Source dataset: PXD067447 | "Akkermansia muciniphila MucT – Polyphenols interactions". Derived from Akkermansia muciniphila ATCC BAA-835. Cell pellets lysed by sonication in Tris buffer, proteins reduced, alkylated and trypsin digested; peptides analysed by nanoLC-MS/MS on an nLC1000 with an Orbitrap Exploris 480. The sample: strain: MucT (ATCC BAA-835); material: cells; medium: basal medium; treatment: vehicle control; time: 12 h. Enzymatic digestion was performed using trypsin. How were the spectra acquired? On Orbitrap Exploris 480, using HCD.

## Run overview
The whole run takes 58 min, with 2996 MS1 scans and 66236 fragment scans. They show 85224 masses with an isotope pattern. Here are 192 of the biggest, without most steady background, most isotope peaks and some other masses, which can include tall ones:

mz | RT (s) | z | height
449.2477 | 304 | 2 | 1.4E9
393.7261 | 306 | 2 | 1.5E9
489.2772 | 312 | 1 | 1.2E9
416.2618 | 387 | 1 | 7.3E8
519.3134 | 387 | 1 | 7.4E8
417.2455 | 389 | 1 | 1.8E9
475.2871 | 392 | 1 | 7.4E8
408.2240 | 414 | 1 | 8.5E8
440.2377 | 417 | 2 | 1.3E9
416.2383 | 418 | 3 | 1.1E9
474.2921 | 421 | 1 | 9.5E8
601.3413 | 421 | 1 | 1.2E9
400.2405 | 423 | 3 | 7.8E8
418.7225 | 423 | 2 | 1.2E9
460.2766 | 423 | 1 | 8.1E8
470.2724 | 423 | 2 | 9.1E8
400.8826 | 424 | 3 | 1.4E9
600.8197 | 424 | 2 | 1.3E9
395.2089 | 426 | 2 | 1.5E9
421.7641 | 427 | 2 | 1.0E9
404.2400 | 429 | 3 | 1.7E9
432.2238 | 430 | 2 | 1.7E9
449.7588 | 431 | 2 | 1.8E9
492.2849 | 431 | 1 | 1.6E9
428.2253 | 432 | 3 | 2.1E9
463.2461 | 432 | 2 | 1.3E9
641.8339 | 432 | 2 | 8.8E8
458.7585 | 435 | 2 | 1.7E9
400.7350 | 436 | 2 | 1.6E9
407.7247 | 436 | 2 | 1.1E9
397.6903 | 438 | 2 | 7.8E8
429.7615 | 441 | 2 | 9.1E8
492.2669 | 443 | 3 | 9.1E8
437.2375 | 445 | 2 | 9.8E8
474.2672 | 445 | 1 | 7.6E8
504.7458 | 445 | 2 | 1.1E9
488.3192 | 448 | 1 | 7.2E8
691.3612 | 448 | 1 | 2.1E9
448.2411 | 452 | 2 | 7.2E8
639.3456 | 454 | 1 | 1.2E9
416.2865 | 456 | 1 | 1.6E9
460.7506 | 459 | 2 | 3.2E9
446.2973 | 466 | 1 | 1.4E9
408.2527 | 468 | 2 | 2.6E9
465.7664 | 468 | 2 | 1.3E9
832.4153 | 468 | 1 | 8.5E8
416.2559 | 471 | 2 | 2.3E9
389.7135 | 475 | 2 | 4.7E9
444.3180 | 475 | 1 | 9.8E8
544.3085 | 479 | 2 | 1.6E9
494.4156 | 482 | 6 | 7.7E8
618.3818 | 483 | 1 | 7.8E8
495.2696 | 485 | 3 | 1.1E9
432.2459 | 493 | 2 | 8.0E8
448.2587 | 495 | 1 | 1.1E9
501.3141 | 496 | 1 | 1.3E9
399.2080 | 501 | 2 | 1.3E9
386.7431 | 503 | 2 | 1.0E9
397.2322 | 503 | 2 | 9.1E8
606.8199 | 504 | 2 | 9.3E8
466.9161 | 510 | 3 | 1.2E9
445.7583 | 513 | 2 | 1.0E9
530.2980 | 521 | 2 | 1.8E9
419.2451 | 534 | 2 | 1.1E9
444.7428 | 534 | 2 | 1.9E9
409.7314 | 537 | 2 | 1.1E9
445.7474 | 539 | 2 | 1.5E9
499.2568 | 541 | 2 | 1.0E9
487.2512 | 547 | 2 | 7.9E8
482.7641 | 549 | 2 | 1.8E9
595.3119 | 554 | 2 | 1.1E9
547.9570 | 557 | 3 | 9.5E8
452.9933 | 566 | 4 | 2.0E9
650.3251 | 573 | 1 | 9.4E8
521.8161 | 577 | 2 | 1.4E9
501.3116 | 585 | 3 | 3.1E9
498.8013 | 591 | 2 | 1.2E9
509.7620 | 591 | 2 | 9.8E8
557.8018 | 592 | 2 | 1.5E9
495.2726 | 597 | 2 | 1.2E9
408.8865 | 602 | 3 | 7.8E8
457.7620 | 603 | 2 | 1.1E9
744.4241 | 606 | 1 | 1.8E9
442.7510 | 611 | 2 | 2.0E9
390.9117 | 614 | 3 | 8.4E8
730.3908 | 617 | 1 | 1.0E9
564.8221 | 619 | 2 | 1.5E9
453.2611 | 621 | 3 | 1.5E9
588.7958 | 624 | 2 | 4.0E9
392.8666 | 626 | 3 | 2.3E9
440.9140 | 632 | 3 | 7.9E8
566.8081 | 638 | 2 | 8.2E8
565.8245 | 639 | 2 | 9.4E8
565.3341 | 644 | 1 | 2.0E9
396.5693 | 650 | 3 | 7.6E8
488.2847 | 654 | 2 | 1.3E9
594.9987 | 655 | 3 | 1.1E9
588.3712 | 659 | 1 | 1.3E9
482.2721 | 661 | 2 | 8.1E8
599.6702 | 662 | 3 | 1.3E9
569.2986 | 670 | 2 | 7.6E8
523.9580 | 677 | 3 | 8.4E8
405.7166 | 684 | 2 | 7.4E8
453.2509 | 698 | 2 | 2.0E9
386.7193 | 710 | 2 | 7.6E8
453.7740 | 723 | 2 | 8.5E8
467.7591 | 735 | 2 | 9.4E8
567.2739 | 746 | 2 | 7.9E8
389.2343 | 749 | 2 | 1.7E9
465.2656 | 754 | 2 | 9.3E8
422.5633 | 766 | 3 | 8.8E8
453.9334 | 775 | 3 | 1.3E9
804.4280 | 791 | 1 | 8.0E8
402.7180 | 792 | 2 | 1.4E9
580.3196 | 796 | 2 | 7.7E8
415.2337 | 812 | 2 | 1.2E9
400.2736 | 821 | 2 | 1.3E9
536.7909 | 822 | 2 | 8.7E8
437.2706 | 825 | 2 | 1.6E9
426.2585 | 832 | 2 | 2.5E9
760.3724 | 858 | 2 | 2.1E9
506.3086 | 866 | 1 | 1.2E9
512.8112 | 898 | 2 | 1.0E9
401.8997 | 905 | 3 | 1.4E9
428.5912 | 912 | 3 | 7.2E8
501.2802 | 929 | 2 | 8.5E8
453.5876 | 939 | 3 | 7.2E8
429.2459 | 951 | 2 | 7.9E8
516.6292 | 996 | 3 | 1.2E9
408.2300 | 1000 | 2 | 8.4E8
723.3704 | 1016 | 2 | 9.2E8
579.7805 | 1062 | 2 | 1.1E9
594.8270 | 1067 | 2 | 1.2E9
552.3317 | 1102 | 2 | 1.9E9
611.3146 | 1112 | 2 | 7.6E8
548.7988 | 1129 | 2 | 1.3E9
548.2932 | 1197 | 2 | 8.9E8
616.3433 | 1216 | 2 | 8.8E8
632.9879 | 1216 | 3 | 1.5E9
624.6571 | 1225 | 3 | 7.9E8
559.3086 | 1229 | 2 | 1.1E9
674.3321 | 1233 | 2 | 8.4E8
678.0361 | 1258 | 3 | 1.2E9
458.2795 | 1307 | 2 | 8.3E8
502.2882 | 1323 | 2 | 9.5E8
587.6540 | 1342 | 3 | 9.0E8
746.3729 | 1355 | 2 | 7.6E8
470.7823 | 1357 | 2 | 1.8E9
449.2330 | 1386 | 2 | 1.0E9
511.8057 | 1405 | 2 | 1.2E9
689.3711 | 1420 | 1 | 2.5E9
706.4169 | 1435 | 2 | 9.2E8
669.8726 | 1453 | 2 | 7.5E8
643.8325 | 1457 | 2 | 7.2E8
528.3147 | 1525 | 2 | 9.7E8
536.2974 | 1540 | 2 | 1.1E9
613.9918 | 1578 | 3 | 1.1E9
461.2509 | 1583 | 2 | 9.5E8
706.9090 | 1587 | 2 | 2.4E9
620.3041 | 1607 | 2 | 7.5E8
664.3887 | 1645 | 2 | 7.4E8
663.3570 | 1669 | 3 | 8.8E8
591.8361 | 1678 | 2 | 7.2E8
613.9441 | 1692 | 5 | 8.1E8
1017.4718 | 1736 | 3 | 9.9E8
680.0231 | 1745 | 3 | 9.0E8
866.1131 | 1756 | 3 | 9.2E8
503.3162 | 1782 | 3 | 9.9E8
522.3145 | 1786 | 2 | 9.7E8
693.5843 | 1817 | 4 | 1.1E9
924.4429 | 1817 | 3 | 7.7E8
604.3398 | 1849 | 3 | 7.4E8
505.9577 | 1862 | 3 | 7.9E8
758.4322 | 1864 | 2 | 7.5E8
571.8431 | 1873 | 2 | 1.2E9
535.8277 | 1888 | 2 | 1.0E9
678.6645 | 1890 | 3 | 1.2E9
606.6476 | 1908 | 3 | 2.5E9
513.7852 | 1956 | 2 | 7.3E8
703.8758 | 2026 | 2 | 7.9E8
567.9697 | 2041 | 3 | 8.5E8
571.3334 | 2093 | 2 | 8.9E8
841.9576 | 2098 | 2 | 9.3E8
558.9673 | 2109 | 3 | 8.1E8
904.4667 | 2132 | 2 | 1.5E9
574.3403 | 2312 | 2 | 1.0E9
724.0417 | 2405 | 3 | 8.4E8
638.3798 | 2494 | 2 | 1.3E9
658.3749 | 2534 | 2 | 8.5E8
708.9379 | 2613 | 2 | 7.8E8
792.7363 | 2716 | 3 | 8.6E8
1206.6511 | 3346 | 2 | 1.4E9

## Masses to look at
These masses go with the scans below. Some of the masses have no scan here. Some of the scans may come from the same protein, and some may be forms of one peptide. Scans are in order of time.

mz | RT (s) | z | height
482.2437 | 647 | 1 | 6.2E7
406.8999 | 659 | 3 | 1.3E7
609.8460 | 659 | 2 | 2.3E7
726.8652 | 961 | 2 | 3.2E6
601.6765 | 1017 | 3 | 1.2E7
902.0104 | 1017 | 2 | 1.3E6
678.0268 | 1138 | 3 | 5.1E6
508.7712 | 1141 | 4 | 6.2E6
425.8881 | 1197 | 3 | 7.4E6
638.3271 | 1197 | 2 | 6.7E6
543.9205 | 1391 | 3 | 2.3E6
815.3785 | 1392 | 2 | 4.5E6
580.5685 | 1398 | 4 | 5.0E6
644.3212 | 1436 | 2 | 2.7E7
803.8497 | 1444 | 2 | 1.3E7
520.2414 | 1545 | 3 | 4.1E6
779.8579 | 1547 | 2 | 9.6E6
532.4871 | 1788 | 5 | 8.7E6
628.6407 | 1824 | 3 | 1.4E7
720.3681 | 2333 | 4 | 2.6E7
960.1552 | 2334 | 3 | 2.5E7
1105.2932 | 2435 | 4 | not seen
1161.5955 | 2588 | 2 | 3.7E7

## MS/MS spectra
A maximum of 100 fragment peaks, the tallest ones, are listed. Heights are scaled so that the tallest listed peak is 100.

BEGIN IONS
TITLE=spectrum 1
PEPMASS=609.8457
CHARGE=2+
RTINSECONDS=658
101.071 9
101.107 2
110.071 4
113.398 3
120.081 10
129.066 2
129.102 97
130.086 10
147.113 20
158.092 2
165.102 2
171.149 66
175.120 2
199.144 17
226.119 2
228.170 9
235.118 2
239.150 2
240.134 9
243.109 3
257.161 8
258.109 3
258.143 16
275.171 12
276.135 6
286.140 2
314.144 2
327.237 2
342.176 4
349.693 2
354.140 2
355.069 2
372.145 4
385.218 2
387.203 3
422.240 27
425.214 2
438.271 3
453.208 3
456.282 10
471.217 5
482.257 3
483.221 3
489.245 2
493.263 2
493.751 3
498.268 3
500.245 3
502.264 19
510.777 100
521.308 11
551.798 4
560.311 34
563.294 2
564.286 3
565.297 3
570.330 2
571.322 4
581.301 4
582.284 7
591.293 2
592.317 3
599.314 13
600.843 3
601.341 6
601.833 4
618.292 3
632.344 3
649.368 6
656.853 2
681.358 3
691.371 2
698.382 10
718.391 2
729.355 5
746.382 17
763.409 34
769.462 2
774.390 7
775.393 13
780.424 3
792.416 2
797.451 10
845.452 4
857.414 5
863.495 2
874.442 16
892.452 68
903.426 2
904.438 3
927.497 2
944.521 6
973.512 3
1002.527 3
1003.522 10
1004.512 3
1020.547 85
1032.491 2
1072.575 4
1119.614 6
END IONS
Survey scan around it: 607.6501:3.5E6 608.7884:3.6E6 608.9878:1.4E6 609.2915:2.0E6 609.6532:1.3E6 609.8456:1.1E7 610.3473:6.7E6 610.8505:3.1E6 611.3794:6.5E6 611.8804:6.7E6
Peaks accounted for:
101.07 → imm Q
101.11 → imm K
120.08 → imm F
129.10 → y1-H2O
130.09 → y1-NH3
147.11 → y1
171.15 → a2
199.14 → b2
228.17 → VK internal
243.11 → NQ internal
257.16 → y2-H2O
258.14 → y2-NH3
275.17 → y2
276.14 → FQ internal
327.24 → b3
342.18 → NQV internal
349.69 → b6++
422.24 → y3
438.27 → b4-H2O
456.28 → b4
471.22 → ENQV internal
489.25 → NQVF internal
500.25 → KENQ internal
502.26 → y8-NH3++
510.78 → y8++
521.31 → y4
551.80 → y9-NH3++
560.31 → y9++
570.33 → b5
600.84 → p-H2O++
632.34 → y5-NH3
649.37 → y5
681.36 → b6-NH3
698.38 → b6
746.38 → y6-NH3
763.41 → y6
780.42 → b7-NH3
797.45 → b7
874.44 → y7-H2O
892.45 → y7
927.50 → b8-NH3
944.52 → b8
1003.52 → y8-NH3
1020.55 → y8
1072.58 → b9
1119.61 → y9
Putative peptide: VVKENQVFQK
Probability: 0.99
Likely also present: NAQEPNPYQR [z=2] - y1 175.12, b3 314.14, y4 563.29, y6 774.39, y7 903.43

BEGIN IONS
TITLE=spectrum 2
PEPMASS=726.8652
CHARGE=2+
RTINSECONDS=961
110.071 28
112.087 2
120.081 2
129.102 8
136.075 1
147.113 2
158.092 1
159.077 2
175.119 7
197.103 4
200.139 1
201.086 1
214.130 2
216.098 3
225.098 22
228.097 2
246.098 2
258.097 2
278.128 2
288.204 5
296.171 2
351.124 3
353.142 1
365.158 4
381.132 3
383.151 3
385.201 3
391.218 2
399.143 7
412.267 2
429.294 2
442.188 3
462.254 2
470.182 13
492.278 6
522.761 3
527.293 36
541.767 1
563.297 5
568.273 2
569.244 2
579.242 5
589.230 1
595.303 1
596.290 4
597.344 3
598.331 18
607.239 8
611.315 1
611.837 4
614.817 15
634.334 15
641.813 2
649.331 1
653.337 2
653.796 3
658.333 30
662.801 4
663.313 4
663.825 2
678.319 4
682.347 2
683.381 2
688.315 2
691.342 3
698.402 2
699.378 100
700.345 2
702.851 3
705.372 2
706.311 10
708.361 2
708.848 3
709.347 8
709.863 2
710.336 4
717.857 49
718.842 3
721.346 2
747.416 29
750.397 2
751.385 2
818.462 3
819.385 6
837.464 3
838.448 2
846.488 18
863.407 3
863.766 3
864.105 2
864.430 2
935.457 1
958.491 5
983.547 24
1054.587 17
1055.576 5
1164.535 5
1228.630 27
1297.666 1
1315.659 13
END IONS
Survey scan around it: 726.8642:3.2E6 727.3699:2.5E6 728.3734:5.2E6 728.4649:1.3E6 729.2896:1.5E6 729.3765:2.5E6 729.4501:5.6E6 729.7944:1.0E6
Peaks accounted for:
110.07 → imm H
112.09 → imm R-NH3
158.09 → y1-NH3
175.12 → y1
197.10 → a2
225.10 → b2
278.13 → y2
381.13 → b3-H2O
383.15 → C[Propionamide]AH internal
391.22 → y3
399.14 → b3
442.19 → a4
462.25 → y4
470.18 → b4
492.28 → y9++
522.76 → b10-H2O++
563.30 → y5
579.24 → a5
589.23 → b5-H2O
607.24 → b5
614.82 → y11++
634.33 → y6
649.33 → y12-H2O++
658.33 → y12++
678.32 → a6
706.31 → b6
717.86 → p-H2O++
747.42 → y7
819.39 → b7
846.49 → y8
983.55 → y9
1054.59 → y10
1228.63 → y11
1315.66 → y12
Putative peptide: HSC[Propionamide]AHVLATAICR
Probability: 0.90

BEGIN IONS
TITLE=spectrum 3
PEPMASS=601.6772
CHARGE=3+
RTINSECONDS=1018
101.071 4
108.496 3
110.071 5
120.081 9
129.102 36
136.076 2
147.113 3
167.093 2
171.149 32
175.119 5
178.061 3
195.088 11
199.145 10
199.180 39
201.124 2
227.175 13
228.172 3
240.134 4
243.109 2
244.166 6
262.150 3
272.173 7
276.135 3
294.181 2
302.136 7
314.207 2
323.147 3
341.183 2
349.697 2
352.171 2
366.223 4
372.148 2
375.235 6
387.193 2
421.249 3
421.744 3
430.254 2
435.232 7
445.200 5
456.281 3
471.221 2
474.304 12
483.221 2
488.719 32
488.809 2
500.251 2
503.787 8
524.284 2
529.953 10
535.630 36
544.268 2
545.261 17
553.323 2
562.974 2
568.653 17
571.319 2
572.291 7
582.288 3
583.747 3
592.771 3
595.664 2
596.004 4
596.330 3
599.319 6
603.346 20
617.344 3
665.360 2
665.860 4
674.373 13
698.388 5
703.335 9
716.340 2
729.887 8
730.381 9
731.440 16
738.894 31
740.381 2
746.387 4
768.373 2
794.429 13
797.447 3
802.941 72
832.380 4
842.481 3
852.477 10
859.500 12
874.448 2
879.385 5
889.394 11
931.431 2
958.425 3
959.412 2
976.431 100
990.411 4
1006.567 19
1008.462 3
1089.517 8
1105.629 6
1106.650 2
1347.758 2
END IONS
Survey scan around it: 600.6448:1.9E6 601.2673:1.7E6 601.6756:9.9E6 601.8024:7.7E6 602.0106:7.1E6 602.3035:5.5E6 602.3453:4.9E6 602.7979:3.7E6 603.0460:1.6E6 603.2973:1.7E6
Compared with scan 1, the neutral mass is about 584.33 Da heavier. Shared peaks include that scan's b2, b4, b6, b6++ and b7. Shifted by that mass, divided by the ion's charge: scan 1's y1 to 731.44 (y6 here), y2 to 859.50 (y7 here), y3 to 1006.57 (y8 here), y4 to 1105.63 (y9 here), y8++ to 802.94 (y13++ here).
Peaks accounted for:
101.07 → imm Q
120.08 → imm F
171.15 → a2
175.12 → y1
199.15 → b2
201.12 → IS internal
228.17 → VK internal
243.11 → NQ internal
262.15 → y2
276.14 → FQ internal
341.18 → b6-NH3++
349.70 → b6++
366.22 → y6++
375.24 → y3
421.25 → y7-H2O++
421.74 → y7-NH3++
430.25 → y7++
456.28 → b4
471.22 → ENQV internal
474.30 → y4
503.79 → y8++
535.63 → y13+++
553.32 → y9++
568.65 → y14+++
596.00 → p-NH3+++
603.35 → y5
665.36 → b11++
665.86 → y11-NH3++
674.37 → y11++
698.39 → b6
729.89 → y12-H2O++
730.38 → y12-NH3++
731.44 → y6
738.89 → y12++
794.43 → y13-NH3++
797.45 → b7
802.94 → y13++
842.48 → y7-NH3
852.48 → y14++
859.50 → y7
1006.57 → y8
1105.63 → y9
Putative peptide: VVKENQVFQKEVISR
Probability: 0.99
Likely also present: IISGEMHYPR [z=2] - b2 227.18, y2 272.17, b3 314.21, y3 435.23, y4 572.29, y5 703.34, b7 768.37, y6 832.38, y7 889.39, b8 931.43, y8 976.43, y9 1089.52

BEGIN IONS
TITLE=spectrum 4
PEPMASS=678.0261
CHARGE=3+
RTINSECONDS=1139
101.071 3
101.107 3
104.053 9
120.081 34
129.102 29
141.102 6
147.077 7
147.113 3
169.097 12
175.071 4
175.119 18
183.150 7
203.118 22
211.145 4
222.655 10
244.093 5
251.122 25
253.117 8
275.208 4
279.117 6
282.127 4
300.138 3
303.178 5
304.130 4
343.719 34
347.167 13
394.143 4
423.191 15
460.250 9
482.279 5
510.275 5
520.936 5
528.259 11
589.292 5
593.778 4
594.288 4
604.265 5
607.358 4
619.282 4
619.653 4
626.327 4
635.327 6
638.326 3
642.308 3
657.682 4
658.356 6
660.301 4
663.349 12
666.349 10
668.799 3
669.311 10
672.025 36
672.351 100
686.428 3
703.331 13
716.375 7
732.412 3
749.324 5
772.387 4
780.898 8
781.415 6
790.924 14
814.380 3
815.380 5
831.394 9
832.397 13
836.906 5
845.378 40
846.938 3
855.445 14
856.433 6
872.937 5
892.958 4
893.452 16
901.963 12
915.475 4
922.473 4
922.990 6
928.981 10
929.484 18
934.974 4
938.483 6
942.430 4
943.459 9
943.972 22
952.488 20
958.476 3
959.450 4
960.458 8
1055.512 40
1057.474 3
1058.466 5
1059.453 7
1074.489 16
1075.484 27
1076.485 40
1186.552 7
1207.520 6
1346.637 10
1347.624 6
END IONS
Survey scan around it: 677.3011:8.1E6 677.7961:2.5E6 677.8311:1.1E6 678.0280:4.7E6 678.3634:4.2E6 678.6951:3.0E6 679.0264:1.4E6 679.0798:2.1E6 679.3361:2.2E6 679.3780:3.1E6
Peaks accounted for:
101.07 → imm Q
101.11 → a1
104.05 → imm M
175.12 → y1
222.66 → y3++
343.72 → y5++
510.28 → y8++
635.33 → y15+++
638.33 → y10++
672.03 → p-H2O+++
672.35 → p-NH3+++
686.43 → y5
716.38 → y11++
772.39 → y12-NH3++
780.90 → y12++
836.91 → y13-NH3++
872.94 → b14++
892.96 → y14-H2O++
893.45 → y14-NH3++
901.96 → y14++
929.48 → b15++
943.97 → y15-NH3++
952.49 → y15++
1346.64 → b11
Putative peptide: KTLEERQQMSDLERLR
Probability: 0.99
Likely also present: FMDQQNELGDR [z=2] - b2 279.12, y3 347.17, b3 394.14, y4 460.25, y5 589.29, y6 703.33, y7 831.39, y8 959.45

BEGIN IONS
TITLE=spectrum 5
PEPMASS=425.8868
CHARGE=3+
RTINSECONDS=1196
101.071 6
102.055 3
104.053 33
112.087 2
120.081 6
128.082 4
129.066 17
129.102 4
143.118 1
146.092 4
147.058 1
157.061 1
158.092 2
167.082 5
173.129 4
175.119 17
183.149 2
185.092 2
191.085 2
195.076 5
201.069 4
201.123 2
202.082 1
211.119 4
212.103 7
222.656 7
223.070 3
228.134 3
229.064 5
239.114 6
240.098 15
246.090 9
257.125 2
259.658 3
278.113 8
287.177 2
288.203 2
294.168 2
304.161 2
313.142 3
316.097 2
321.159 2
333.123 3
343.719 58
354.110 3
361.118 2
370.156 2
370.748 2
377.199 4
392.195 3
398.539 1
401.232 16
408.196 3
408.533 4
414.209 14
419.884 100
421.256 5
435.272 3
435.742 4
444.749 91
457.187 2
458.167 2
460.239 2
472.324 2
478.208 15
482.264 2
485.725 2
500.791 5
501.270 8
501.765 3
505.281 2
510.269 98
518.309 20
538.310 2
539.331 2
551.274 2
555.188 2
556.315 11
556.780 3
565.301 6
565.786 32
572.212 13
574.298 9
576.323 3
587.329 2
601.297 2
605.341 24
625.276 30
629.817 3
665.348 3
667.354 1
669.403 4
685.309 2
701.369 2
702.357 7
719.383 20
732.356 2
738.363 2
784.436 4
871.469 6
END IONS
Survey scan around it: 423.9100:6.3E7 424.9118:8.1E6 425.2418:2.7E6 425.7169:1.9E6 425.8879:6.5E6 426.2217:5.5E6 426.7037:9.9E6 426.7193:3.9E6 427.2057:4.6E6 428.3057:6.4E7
Relative to scan 4, this peptide measures about 756.42 Da lighter. Shared peaks include scan 4's y1, y3++, y5++ and y8++. Moved by the same mass, divided by the ion's charge: that scan's b15++ to 551.27 (b9++ here).
Peaks accounted for:
101.07 → a1
102.06 → imm E
104.05 → imm M
112.09 → imm R-NH3
158.09 → y1-NH3
175.12 → y1
222.66 → y3++
239.11 → b2-H2O
240.10 → b2-NH3
257.13 → b2
287.18 → y4++
288.20 → y2
343.72 → y5++
370.16 → b3-H2O
401.23 → y6++
419.88 → p-H2O+++
435.74 → y7-H2O++
444.75 → y7++
457.19 → b4-H2O
458.17 → b4-NH3
485.73 → b8-H2O++
510.27 → y8++
551.27 → b9++
556.32 → y4-NH3
565.79 → y9-NH3++
572.21 → b5-H2O
574.30 → y9++
669.40 → y5-NH3
784.44 → y6-NH3
871.47 → y7-NH3
Putative peptide: QQMSDLERLR
Probability: 0.99
Likely also present: MNSPFVR [z=2] - b2 246.09, b3 333.12, y3 421.26, y4 518.31, y5 605.34, y6 719.38

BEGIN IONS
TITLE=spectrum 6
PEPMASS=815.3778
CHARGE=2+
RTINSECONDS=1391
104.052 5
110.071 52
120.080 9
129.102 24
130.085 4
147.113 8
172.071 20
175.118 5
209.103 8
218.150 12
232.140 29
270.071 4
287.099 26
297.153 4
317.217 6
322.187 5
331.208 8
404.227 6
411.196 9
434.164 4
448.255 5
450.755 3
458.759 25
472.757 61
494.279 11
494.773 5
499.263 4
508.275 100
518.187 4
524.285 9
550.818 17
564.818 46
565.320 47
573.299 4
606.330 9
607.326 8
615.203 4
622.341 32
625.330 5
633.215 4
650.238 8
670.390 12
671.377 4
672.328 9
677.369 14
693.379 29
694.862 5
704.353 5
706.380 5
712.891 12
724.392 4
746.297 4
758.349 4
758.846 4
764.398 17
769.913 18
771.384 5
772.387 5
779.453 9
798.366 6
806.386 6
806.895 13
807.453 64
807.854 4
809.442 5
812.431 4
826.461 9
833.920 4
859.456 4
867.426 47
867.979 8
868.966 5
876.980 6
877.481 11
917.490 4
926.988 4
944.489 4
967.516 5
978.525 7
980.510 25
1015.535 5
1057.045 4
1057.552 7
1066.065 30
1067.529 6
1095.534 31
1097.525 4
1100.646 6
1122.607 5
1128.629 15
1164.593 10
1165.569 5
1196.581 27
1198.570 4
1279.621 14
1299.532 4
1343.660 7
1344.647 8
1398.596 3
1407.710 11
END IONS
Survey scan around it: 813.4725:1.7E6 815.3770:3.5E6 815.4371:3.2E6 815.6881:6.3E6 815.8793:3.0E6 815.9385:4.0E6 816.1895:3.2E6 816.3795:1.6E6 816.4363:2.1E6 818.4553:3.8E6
Peaks accounted for:
110.07 → imm H
120.08 → imm F
172.07 → b2
175.12 → y1
232.14 → y2
270.07 → b3-NH3
287.10 → b3
331.21 → y3
434.16 → b4
518.19 → b5-NH3
565.32 → y5
622.34 → y6
633.22 → b6-NH3
650.24 → b6
672.33 → y12++
693.38 → y7
746.30 → b7-NH3
758.35 → y14++
758.85 → y14++ isotope
867.43 → y8
980.51 → y9
1095.53 → y10
1196.58 → y11
1299.53 → b12
1343.66 → y12
1398.60 → b13
Putative peptide: NGDFTDLC[Propionamide]AGPHVGR
Probability: 0.90

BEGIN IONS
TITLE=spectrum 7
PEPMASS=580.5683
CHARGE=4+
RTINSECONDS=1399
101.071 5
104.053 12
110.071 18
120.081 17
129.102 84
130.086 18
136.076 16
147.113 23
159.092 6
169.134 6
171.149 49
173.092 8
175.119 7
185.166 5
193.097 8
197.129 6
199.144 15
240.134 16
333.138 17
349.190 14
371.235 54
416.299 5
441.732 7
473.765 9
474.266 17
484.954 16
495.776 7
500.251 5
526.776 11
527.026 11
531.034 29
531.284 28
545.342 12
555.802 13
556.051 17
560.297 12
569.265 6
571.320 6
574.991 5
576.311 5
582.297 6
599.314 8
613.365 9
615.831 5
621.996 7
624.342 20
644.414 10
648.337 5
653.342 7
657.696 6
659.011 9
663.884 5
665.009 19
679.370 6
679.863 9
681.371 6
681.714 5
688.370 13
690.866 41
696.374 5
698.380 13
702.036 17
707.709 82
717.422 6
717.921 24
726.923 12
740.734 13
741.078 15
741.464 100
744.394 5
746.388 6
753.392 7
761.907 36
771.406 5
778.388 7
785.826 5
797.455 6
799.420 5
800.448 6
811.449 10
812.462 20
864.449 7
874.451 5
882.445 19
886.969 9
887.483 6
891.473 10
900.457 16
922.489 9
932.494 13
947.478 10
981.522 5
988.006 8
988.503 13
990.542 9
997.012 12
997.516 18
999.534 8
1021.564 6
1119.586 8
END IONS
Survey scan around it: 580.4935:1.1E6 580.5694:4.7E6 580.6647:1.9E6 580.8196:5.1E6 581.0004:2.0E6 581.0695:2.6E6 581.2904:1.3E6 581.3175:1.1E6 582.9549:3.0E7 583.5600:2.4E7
Relative to scan 3, the neutral mass is about 516.23 Da heavier. Recurring here: scan 3's b2, b6 and b7. Shifted by that mass, divided by the ion's charge: scan 3's y2 to 778.39 (y7 here), y3 to 891.47 (y8 here), y4 to 990.54 (y9 here), y5 to 1119.59 (y10 here), y6++ to 624.34 (y11++ here).
Peaks accounted for:
101.07 → imm Q
104.05 → imm M
120.08 → imm F
129.10 → y1-H2O
130.09 → y1-NH3
147.11 → y1
171.15 → a2
199.14 → b2
349.19 → y3
495.78 → y9++
500.25 → KENQ internal
531.03 → y18++++
531.28 → y18++++ isotope
555.80 → y19++++
556.05 → y19++++ isotope
560.30 → y10++
576.31 → p-NH3++++
615.83 → y11-NH3++
622.00 → y16+++
624.34 → y11++
657.70 → b17+++
665.01 → y17+++
679.37 → y12-H2O++
679.86 → y12-NH3++
681.37 → b18+++
688.37 → y12++
698.38 → b6
707.71 → y18+++
740.73 → y19+++
753.39 → y13-NH3++
761.91 → y13++
778.39 → y7
797.46 → b7
811.45 → y14++
874.45 → y8-NH3
891.47 → y8
932.49 → y16++
988.01 → y17-H2O++
988.50 → y17-NH3++
990.54 → y9
997.01 → y17++
997.52 → y17++ isotope
1021.56 → b18++
1119.59 → y10
Putative peptide: VVKENQVFQKEVISRADAMK
Probability: 0.99

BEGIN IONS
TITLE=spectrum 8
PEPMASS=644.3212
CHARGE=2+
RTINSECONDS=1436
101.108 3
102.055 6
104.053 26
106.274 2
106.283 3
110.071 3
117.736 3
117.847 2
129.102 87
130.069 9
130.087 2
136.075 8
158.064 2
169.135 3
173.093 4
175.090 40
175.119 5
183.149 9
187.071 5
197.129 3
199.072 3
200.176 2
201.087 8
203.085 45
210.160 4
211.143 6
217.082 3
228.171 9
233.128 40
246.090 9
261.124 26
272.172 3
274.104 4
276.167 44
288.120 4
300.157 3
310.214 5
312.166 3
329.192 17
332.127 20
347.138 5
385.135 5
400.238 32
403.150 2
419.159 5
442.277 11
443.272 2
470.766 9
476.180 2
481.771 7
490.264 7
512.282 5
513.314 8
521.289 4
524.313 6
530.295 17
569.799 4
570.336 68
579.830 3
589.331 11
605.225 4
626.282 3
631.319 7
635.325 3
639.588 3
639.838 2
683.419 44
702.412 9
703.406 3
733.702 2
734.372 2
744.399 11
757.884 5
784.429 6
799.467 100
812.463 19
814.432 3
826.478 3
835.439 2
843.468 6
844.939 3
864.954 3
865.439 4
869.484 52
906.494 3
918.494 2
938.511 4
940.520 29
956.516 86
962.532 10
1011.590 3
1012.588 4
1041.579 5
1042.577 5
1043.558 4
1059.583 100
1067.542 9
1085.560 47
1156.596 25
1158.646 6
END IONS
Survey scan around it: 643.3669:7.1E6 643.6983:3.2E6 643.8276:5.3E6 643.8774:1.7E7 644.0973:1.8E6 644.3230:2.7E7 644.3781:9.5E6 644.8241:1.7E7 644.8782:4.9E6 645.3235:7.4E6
Peaks accounted for:
102.06 → imm E
104.05 → imm M
173.09 → AE-CO internal
175.09 → a2
175.12 → y1
187.07 → GE internal
199.07 → ES-H2O internal
201.09 → AE internal
203.09 → b2
217.08 → ES internal
272.17 → y2
274.10 → ESG internal
288.12 → AES internal
300.16 → GEL internal
312.17 → y3-NH3
329.19 → y3
332.13 → b3
419.16 → b4
442.28 → y4
476.18 → b5
513.31 → y5
569.80 → y12-H2O++
570.34 → y6
605.23 → b6
683.42 → y7
812.46 → y8
869.48 → y9
938.51 → y10-H2O
956.52 → y10
1067.54 → y11-H2O
1085.56 → y11
1156.60 → y12
Putative peptide: MAESGELGALGPR
Probability: 0.99
Likely also present: KVPYPLVVDTR [z=2] - b2 228.17, y2 276.17, y4 490.26, y5 589.33, y6 702.41, y7 799.47, y8 962.53, b9 1011.59, y9 1059.58, y10 1158.65

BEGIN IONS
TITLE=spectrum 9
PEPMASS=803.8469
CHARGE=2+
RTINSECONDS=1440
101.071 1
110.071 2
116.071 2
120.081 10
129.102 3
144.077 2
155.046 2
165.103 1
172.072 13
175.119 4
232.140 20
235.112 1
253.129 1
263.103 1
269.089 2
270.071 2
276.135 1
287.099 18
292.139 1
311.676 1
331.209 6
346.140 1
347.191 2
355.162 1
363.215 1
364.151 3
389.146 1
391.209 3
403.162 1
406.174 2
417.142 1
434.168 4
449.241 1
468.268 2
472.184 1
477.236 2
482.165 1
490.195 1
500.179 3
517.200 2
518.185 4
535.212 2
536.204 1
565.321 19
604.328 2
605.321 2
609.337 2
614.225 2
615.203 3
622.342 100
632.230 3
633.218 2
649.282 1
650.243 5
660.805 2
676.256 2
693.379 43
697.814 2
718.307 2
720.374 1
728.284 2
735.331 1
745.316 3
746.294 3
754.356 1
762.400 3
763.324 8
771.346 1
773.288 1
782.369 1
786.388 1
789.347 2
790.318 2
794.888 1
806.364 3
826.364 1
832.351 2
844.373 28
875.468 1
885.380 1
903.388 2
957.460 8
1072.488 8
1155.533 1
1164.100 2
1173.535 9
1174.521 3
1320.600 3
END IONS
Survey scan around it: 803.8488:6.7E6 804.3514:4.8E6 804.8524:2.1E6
Against scan 6, the neutral mass is about 23.06 Da lighter. The peaks in common include scan 6's b4, b6, y1, y2, y3, y5, y6 and y7. Moved by the same mass: that scan's y8 to 844.37, y9 to 957.46, y10 to 1072.49, y11 to 1173.54, y12 to 1320.60.
Peaks accounted for:
110.07 → imm H
120.08 → imm F
144.08 → a2
155.05 → b2-NH3
172.07 → b2
175.12 → y1
232.14 → y2
263.10 → DF internal
269.09 → b3-H2O
270.07 → b3-NH3
287.10 → b3
292.14 → GPH internal
331.21 → y3
346.14 → DFT-H2O internal
347.19 → y7++
364.15 → DFT internal
391.21 → GPHV internal
406.17 → a4
417.14 → b4-NH3
434.17 → b4
468.27 → y4
477.24 → FTDL internal
517.20 → b5-H2O
518.19 → b5-NH3
535.21 → b5
565.32 → y5
605.32 → y6-NH3
622.34 → y6
632.23 → b6-H2O
633.22 → b6-NH3
650.24 → b6
660.81 → y12++
693.38 → y7
735.33 → a7
745.32 → b7-H2O
746.29 → b7-NH3
763.32 → b7
844.37 → y8
957.46 → y9
1072.49 → y10
1173.54 → y11
1320.60 → y12
Putative peptide: NGDFTDLC[Trioxidation]AGPHVGR
Probability: 0.90

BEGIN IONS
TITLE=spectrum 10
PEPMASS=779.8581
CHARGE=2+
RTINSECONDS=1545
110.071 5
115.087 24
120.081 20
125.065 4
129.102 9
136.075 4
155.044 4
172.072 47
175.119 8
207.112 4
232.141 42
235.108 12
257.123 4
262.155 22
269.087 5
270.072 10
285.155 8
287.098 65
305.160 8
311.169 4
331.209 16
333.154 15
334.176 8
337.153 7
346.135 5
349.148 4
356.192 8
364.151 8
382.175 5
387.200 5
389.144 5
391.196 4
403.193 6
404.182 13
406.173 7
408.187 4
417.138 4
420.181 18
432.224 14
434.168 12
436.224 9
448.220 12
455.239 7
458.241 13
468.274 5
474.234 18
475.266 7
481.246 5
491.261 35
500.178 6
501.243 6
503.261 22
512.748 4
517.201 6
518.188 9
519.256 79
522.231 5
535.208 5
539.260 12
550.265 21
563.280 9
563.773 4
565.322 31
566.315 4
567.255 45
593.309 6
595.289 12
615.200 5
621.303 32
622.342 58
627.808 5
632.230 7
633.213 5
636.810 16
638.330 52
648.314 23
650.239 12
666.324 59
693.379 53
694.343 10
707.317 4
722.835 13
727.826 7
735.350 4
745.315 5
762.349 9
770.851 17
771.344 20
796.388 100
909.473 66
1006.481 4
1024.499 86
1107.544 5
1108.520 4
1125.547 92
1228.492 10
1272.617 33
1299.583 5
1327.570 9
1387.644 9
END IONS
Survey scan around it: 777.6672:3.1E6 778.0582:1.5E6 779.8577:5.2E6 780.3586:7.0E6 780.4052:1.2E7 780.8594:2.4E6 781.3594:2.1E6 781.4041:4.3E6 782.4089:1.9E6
Against scan 9, the neutral mass is about 47.98 Da lighter. Recurring here: that scan's b4, b6, y1, y2, y3, y5, y6 and y7. Shifted by that mass: that scan's y8 to 796.39, y9 to 909.47, y10 to 1024.50, y11 to 1125.55, y12 to 1272.62.
Peaks accounted for:
110.07 → imm H
120.08 → imm F
155.04 → b2-NH3
172.07 → b2
175.12 → y1
232.14 → y2
269.09 → b3-H2O
270.07 → b3-NH3
287.10 → b3
331.21 → y3
364.15 → DFT internal
406.17 → a4
417.14 → b4-NH3
434.17 → b4
455.24 → y9++
512.75 → y10++
517.20 → b5-H2O
518.19 → b5-NH3
563.28 → y11++
565.32 → y5
622.34 → y6
627.81 → y12-H2O++
632.23 → b6-H2O
633.21 → b6-NH3
636.81 → y12++
650.24 → b6
693.38 → y7
722.84 → y14++
745.32 → b7-H2O
770.85 → p-H2O++
771.34 → p-NH3++
796.39 → y8
909.47 → y9
1006.48 → y10-H2O
1024.50 → y10
1107.54 → y11-H2O
1108.52 → y11-NH3
1125.55 → y11
1272.62 → y12
1299.58 → a13
1327.57 → b13
1387.64 → y13
Putative peptide: NGDFTDLCAGPHVGR
Probability: 0.99

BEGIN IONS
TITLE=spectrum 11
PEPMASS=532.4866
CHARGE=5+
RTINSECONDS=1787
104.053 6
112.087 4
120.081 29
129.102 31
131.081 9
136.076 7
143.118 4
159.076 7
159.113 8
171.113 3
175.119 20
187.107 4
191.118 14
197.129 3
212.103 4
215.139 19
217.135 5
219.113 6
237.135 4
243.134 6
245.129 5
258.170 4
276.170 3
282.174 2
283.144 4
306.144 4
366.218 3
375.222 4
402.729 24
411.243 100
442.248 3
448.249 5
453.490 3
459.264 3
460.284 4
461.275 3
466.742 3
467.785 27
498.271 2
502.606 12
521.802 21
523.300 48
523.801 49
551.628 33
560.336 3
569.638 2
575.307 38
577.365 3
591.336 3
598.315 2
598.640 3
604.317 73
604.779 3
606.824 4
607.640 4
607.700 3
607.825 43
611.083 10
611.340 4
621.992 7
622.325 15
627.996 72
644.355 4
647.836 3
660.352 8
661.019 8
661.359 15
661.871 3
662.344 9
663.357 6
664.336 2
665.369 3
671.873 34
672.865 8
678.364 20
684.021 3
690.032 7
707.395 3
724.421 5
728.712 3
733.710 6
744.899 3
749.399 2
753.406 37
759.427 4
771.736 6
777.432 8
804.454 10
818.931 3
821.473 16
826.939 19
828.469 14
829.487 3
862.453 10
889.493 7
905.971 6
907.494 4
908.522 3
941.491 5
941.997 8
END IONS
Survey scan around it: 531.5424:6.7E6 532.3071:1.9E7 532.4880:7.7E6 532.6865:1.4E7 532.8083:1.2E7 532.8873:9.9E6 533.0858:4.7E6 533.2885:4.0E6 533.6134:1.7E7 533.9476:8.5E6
Peaks accounted for:
104.05 → imm M
112.09 → imm R-NH3
120.08 → imm F
131.08 → AS-CO internal
136.08 → imm Y
143.12 → VA-CO internal
159.08 → AS internal
159.11 → SV-CO internal
171.11 → VA internal
175.12 → y1
187.11 → SV internal
191.12 → a2
219.11 → b2
276.17 → FK internal
306.14 → SAF internal
448.25 → y11+++
502.61 → y12+++
521.80 → y8++
551.63 → y13+++
575.31 → y14+++
591.34 → b5
604.32 → y15+++
607.83 → y10++
628.00 → y16+++
644.36 → y5
660.35 → b6-H2O
661.02 → y17+++
661.36 → y17+++ isotope
663.36 → y11-NH3++
671.87 → y11++
678.36 → b6
690.03 → y18+++
733.71 → y19+++
753.41 → y12++
759.43 → b7-H2O
777.43 → b7
826.94 → y13++
862.45 → y14++
905.97 → y15++
941.49 → y16++
942.00 → y16++ isotope
Putative peptide: AFKIMSVASAFYKGDKNRPMLQR
Probability: 0.99

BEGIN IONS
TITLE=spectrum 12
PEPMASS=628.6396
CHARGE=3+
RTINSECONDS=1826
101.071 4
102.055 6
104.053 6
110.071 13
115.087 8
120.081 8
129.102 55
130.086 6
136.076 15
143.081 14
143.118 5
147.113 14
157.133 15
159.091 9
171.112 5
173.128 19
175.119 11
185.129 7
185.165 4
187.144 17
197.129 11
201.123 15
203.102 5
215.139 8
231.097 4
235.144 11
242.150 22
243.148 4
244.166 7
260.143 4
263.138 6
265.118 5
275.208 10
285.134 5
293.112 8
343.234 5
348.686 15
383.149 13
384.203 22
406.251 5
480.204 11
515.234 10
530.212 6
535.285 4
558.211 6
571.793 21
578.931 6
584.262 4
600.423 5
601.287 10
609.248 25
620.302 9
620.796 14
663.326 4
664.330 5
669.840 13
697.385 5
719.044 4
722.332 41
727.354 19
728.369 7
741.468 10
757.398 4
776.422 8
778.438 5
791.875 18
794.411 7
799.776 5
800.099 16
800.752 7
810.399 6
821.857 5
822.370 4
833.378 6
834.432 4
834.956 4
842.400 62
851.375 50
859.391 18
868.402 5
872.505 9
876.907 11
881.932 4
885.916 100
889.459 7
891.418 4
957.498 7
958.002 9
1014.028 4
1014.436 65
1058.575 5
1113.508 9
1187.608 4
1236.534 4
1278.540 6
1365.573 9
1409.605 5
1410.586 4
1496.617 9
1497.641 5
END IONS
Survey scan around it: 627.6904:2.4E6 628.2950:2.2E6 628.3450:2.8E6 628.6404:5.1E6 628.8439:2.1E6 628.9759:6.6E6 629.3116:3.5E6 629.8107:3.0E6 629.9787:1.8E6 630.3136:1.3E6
Peaks accounted for:
102.06 → imm E
104.05 → imm M
120.08 → imm F
129.10 → y1-H2O
130.09 → y1-NH3
147.11 → y1
173.13 → a2
201.12 → b2
275.21 → y2
406.25 → y3
535.29 → y4
664.33 → y5
669.84 → y10++
727.35 → y11++
791.88 → y12++
842.40 → y13++
876.91 → y14-H2O++
885.92 → y14++
Putative peptide: ISTEDFERIEEEMKK
Probability: 0.99
Likely also present: AAVYELECAMR [z=2] - b2 143.08, y1 175.12, b3 242.15, y4 480.20, y5 609.25, y6 722.33, y7 851.38, y8 1014.44, y9 1113.51

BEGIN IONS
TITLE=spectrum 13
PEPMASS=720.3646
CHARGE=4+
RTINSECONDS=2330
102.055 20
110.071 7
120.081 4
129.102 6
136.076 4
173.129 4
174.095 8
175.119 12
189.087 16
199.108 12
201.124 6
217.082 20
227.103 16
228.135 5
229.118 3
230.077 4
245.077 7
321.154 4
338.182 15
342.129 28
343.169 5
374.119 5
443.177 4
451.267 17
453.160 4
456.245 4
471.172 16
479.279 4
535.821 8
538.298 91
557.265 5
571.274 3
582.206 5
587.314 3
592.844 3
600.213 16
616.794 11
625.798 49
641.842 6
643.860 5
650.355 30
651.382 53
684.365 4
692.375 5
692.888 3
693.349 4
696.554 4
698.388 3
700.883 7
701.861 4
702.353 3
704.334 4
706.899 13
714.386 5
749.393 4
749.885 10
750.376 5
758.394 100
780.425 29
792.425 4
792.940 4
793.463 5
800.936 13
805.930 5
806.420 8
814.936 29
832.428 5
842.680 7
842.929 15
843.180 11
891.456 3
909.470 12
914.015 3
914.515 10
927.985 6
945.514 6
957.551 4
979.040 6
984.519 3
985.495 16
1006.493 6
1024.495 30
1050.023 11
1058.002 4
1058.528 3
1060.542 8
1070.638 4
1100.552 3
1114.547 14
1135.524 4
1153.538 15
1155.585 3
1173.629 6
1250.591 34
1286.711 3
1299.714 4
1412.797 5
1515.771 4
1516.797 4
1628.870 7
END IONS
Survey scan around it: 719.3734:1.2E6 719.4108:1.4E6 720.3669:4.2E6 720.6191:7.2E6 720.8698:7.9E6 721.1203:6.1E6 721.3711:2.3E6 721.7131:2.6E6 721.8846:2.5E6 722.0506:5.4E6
Peaks accounted for:
102.06 → imm E
120.08 → imm F
136.08 → imm Y
173.13 → IS-CO internal
175.12 → y1
189.09 → a2
199.11 → EP-CO internal
201.12 → IS internal
217.08 → b2
227.10 → EP internal
228.14 → LN internal
229.12 → ID internal
230.08 → ND internal
245.08 → ED internal
321.15 → y2-NH3
338.18 → y2
342.13 → PED internal
374.12 → EDE internal
451.27 → y3
456.25 → DLLN internal
471.17 → PEDE internal
538.30 → y4
557.27 → b5
587.31 → b10++
600.21 → PEDEE internal
616.79 → y10-H2O++
625.80 → y10++
643.86 → b11++
651.38 → y5
700.88 → b12++
704.33 → b6
749.39 → b13-H2O++
749.89 → b13-NH3++
758.39 → b13++
780.43 → y6
805.93 → b14-H2O++
806.42 → b14-NH3++
814.94 → b14++
832.43 → b7
891.46 → y7-H2O
909.47 → y7
927.99 → b16++
945.51 → b8
985.50 → b17++
1006.49 → y8-H2O
1024.50 → y8
1050.02 → b18++
1060.54 → b9
1114.55 → b19++
1135.52 → y9-H2O
1153.54 → y9
1173.63 → b10
1250.59 → y10
1286.71 → b11
1515.77 → b13
1628.87 → b14
Putative peptide: SEPSRFKIDLLNDIPEDEEISLYR
Probability: 0.90

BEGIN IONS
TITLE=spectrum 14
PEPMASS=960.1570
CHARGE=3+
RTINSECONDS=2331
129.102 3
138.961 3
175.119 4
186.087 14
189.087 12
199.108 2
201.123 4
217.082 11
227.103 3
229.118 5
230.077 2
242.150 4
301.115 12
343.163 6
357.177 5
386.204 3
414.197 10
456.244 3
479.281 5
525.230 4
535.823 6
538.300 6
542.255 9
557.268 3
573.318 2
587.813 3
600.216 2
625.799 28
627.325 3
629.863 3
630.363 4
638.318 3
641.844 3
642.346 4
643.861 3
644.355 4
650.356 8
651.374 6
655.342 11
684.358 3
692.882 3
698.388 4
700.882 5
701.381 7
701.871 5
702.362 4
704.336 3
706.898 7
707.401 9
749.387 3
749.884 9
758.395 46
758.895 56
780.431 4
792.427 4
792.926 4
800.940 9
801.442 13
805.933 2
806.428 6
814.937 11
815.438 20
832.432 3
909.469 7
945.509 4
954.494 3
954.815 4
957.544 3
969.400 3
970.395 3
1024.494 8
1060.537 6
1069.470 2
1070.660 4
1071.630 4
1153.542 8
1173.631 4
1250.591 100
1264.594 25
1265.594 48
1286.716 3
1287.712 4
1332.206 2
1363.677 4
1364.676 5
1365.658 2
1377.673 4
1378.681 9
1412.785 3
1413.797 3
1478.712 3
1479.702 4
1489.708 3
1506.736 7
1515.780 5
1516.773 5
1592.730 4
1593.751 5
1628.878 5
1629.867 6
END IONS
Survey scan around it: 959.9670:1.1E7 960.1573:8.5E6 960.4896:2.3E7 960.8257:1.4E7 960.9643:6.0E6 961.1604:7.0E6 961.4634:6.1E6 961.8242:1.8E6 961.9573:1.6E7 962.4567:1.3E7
The same neutral mass as scan 13, at another charge and at about the same time. The peaks in common include that scan's y1, y4, y6, y7, y8, y9, y10 and y10++.
Peaks accounted for:
175.12 → y1
189.09 → a2
199.11 → EP-CO internal
201.12 → IS internal
217.08 → b2
227.10 → EP internal
229.12 → ID internal
230.08 → ND internal
343.16 → LND internal
456.24 → DLLN internal
538.30 → y4
557.27 → b5
600.22 → PEDEE internal
625.80 → y10++
643.86 → b11++
700.88 → b12++
701.38 → b12++ isotope
704.34 → b6
749.39 → b13-H2O++
749.88 → b13-NH3++
758.40 → b13++
758.90 → b13++ isotope
780.43 → y6
805.93 → b14-H2O++
806.43 → b14-NH3++
814.94 → b14++
815.44 → b14++ isotope
832.43 → b7
909.47 → y7
945.51 → b8
1024.49 → y8
1060.54 → b9
1153.54 → y9
1173.63 → b10
1250.59 → y10
1286.72 → b11
1287.71 → b11 isotope
1363.68 → y11
1364.68 → y11 isotope
1478.71 → y12
1515.78 → b13
1516.77 → b13 isotope
1592.73 → y13
1628.88 → b14
Putative peptide: SEPSRFKIDLLNDIPEDEEISLYR
Probability: 0.99
Likely also present: NADIQLPVVEMSVDSACK [z=2] - b2 186.09, b3 301.12, b4 414.20, b5 542.26, b6 655.34, y9 969.40, y12 1264.59, y13 1377.67

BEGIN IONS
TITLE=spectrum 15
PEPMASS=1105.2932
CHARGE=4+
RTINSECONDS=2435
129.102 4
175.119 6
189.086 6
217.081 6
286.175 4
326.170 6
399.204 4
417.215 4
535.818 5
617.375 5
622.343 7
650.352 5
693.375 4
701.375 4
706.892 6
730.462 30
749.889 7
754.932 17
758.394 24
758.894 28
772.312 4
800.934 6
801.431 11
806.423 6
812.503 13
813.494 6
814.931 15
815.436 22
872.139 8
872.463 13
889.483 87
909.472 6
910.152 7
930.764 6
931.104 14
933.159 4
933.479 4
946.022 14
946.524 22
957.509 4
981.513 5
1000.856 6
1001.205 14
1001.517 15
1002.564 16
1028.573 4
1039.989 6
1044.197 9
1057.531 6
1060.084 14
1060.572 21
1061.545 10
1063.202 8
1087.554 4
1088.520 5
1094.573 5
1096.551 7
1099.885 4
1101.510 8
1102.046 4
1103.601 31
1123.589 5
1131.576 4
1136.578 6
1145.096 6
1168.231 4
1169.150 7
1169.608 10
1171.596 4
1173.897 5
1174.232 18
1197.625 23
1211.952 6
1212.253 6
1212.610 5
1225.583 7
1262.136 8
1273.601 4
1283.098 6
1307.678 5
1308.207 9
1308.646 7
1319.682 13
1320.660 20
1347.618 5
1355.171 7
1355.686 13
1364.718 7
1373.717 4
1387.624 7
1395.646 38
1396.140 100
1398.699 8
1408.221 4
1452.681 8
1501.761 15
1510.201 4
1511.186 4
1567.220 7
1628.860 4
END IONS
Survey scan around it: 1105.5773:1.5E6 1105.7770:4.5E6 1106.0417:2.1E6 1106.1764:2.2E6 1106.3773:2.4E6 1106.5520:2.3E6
Against scan 14, the neutral mass is about 1539.69 Da heavier. Shared peaks include that scan's b2, b13++, b14, b14++ and y1. Shifted by that mass, divided by the ion's charge: scan 14's y10++ to 1395.65 (y25++ here).
Peaks accounted for:
175.12 → y1
189.09 → a2
217.08 → b2
622.34 → y6
693.38 → y7
749.89 → b13-NH3++
758.39 → b13++
758.89 → b13++ isotope
806.42 → b14-NH3++
814.93 → b14++
815.44 → b14++ isotope
909.47 → y9
930.76 → y25+++
931.10 → y25+++ isotope
1262.14 → b22-H2O++
1273.60 → y23-H2O++
1387.62 → y13
1395.65 → y25++
1396.14 → y25++ isotope
1628.86 → b14
Putative peptide: SEPSRFKIDLLNDIPEDEEISLYRNGDFTDLCAGPHVGR
Probability: 0.60

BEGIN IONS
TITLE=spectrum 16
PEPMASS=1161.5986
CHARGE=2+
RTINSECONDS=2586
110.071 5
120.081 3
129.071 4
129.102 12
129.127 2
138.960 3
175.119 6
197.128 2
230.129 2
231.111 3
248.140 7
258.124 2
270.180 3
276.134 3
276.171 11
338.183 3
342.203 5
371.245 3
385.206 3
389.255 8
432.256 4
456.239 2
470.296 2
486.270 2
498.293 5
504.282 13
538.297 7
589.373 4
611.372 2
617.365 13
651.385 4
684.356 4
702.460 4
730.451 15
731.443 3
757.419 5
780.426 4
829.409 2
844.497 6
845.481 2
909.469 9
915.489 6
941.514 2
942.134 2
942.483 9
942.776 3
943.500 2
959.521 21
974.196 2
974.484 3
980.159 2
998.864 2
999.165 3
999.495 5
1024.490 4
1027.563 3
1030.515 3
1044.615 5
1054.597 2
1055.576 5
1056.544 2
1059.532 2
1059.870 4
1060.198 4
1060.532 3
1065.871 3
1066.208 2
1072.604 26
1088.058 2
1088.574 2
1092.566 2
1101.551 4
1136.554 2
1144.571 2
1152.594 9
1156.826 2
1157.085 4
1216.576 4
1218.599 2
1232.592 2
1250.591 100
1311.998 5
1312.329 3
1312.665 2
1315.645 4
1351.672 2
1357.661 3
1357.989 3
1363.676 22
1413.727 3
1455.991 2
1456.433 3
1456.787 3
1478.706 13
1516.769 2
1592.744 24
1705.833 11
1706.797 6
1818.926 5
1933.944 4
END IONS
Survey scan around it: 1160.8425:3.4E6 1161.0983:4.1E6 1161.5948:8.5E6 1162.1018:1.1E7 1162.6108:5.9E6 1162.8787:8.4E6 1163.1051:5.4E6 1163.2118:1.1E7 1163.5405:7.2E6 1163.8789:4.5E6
Against scan 13, this peptide measures about 556.25 Da lighter. Recurring here: that scan's y1, y2, y4, y5, y6, y7, y8 and y10. Shifted by that mass: that scan's b11 to 730.45 (b6 here), b13 to 959.52 (b8 here), b14 to 1072.60 (b9 here).
Peaks accounted for:
120.08 → imm F
175.12 → y1
276.17 → b2
338.18 → y2
342.20 → IDL internal
371.25 → b3-H2O
389.26 → b3
470.30 → KIDL internal
486.27 → b4-H2O
504.28 → b4
538.30 → y4
589.37 → a5
617.37 → b5
651.39 → y5
702.46 → a6
730.45 → b6
780.43 → y6
844.50 → b7
909.47 → y7
941.51 → b8-H2O
959.52 → b8
1024.49 → y8
1044.62 → a9
1054.60 → b9-H2O
1055.58 → b9-NH3
1072.60 → b9
1088.06 → y18++
1152.59 → p-H2O++
1250.59 → y10
1363.68 → y11
1413.73 → b12
1478.71 → y12
1592.74 → y13
1705.83 → y14
1818.93 → y15
1933.94 → y16
Putative peptide: FKIDLLNDIPEDEEISLYR
Probability: 0.99

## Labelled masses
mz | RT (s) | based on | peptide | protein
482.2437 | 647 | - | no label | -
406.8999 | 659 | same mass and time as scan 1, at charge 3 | VVKENQVFQK | thrS
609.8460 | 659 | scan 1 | VVKENQVFQK | thrS
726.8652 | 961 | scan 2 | HSC[Propionamide]AHVLATAICR | thrS
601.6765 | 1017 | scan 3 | VVKENQVFQKEVISR | thrS
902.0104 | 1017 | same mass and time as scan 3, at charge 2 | VVKENQVFQKEVISR | thrS
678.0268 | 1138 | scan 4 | KTLEERQQMSDLERLR | thrS
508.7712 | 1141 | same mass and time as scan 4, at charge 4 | KTLEERQQMSDLERLR | thrS
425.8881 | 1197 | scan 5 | QQMSDLERLR | thrS
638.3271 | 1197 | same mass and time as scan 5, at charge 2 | QQMSDLERLR | thrS
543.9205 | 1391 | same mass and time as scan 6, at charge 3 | NGDFTDLC[Propionamide]AGPHVGR | thrS
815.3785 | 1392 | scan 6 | NGDFTDLC[Propionamide]AGPHVGR | thrS
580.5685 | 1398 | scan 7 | VVKENQVFQKEVISRADAMK | thrS
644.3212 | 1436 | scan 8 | MAESGELGALGPR | thrS
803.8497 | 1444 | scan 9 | NGDFTDLC[Trioxidation]AGPHVGR | thrS
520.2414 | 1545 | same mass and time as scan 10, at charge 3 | NGDFTDLCAGPHVGR | thrS
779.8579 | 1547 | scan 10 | NGDFTDLCAGPHVGR | thrS
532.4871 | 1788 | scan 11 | AFKIMSVASAFYKGDKNRPMLQR | thrS
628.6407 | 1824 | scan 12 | ISTEDFERIEEEMKK | thrS
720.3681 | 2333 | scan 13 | SEPSRFKIDLLNDIPEDEEISLYR | thrS
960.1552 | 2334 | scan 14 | SEPSRFKIDLLNDIPEDEEISLYR | thrS
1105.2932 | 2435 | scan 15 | SEPSRFKIDLLNDIPEDEEISLYRNGDFTDLCAGPHVGR (uncertain) | thrS, if the peptide is right
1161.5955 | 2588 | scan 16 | FKIDLLNDIPEDEEISLYR | thrS

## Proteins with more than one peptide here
- Scans 1, 2, 3, 4, 5, 6, 7, 8, 9, 10, 11, 12, 13, 14 and 16: 12 peptides of Threonine--tRNA ligase (thrS, B2UMJ4). These scans cover residues 8-36, 63-149 and 155-177 of its 630 residues. Scan 15 may belong here too.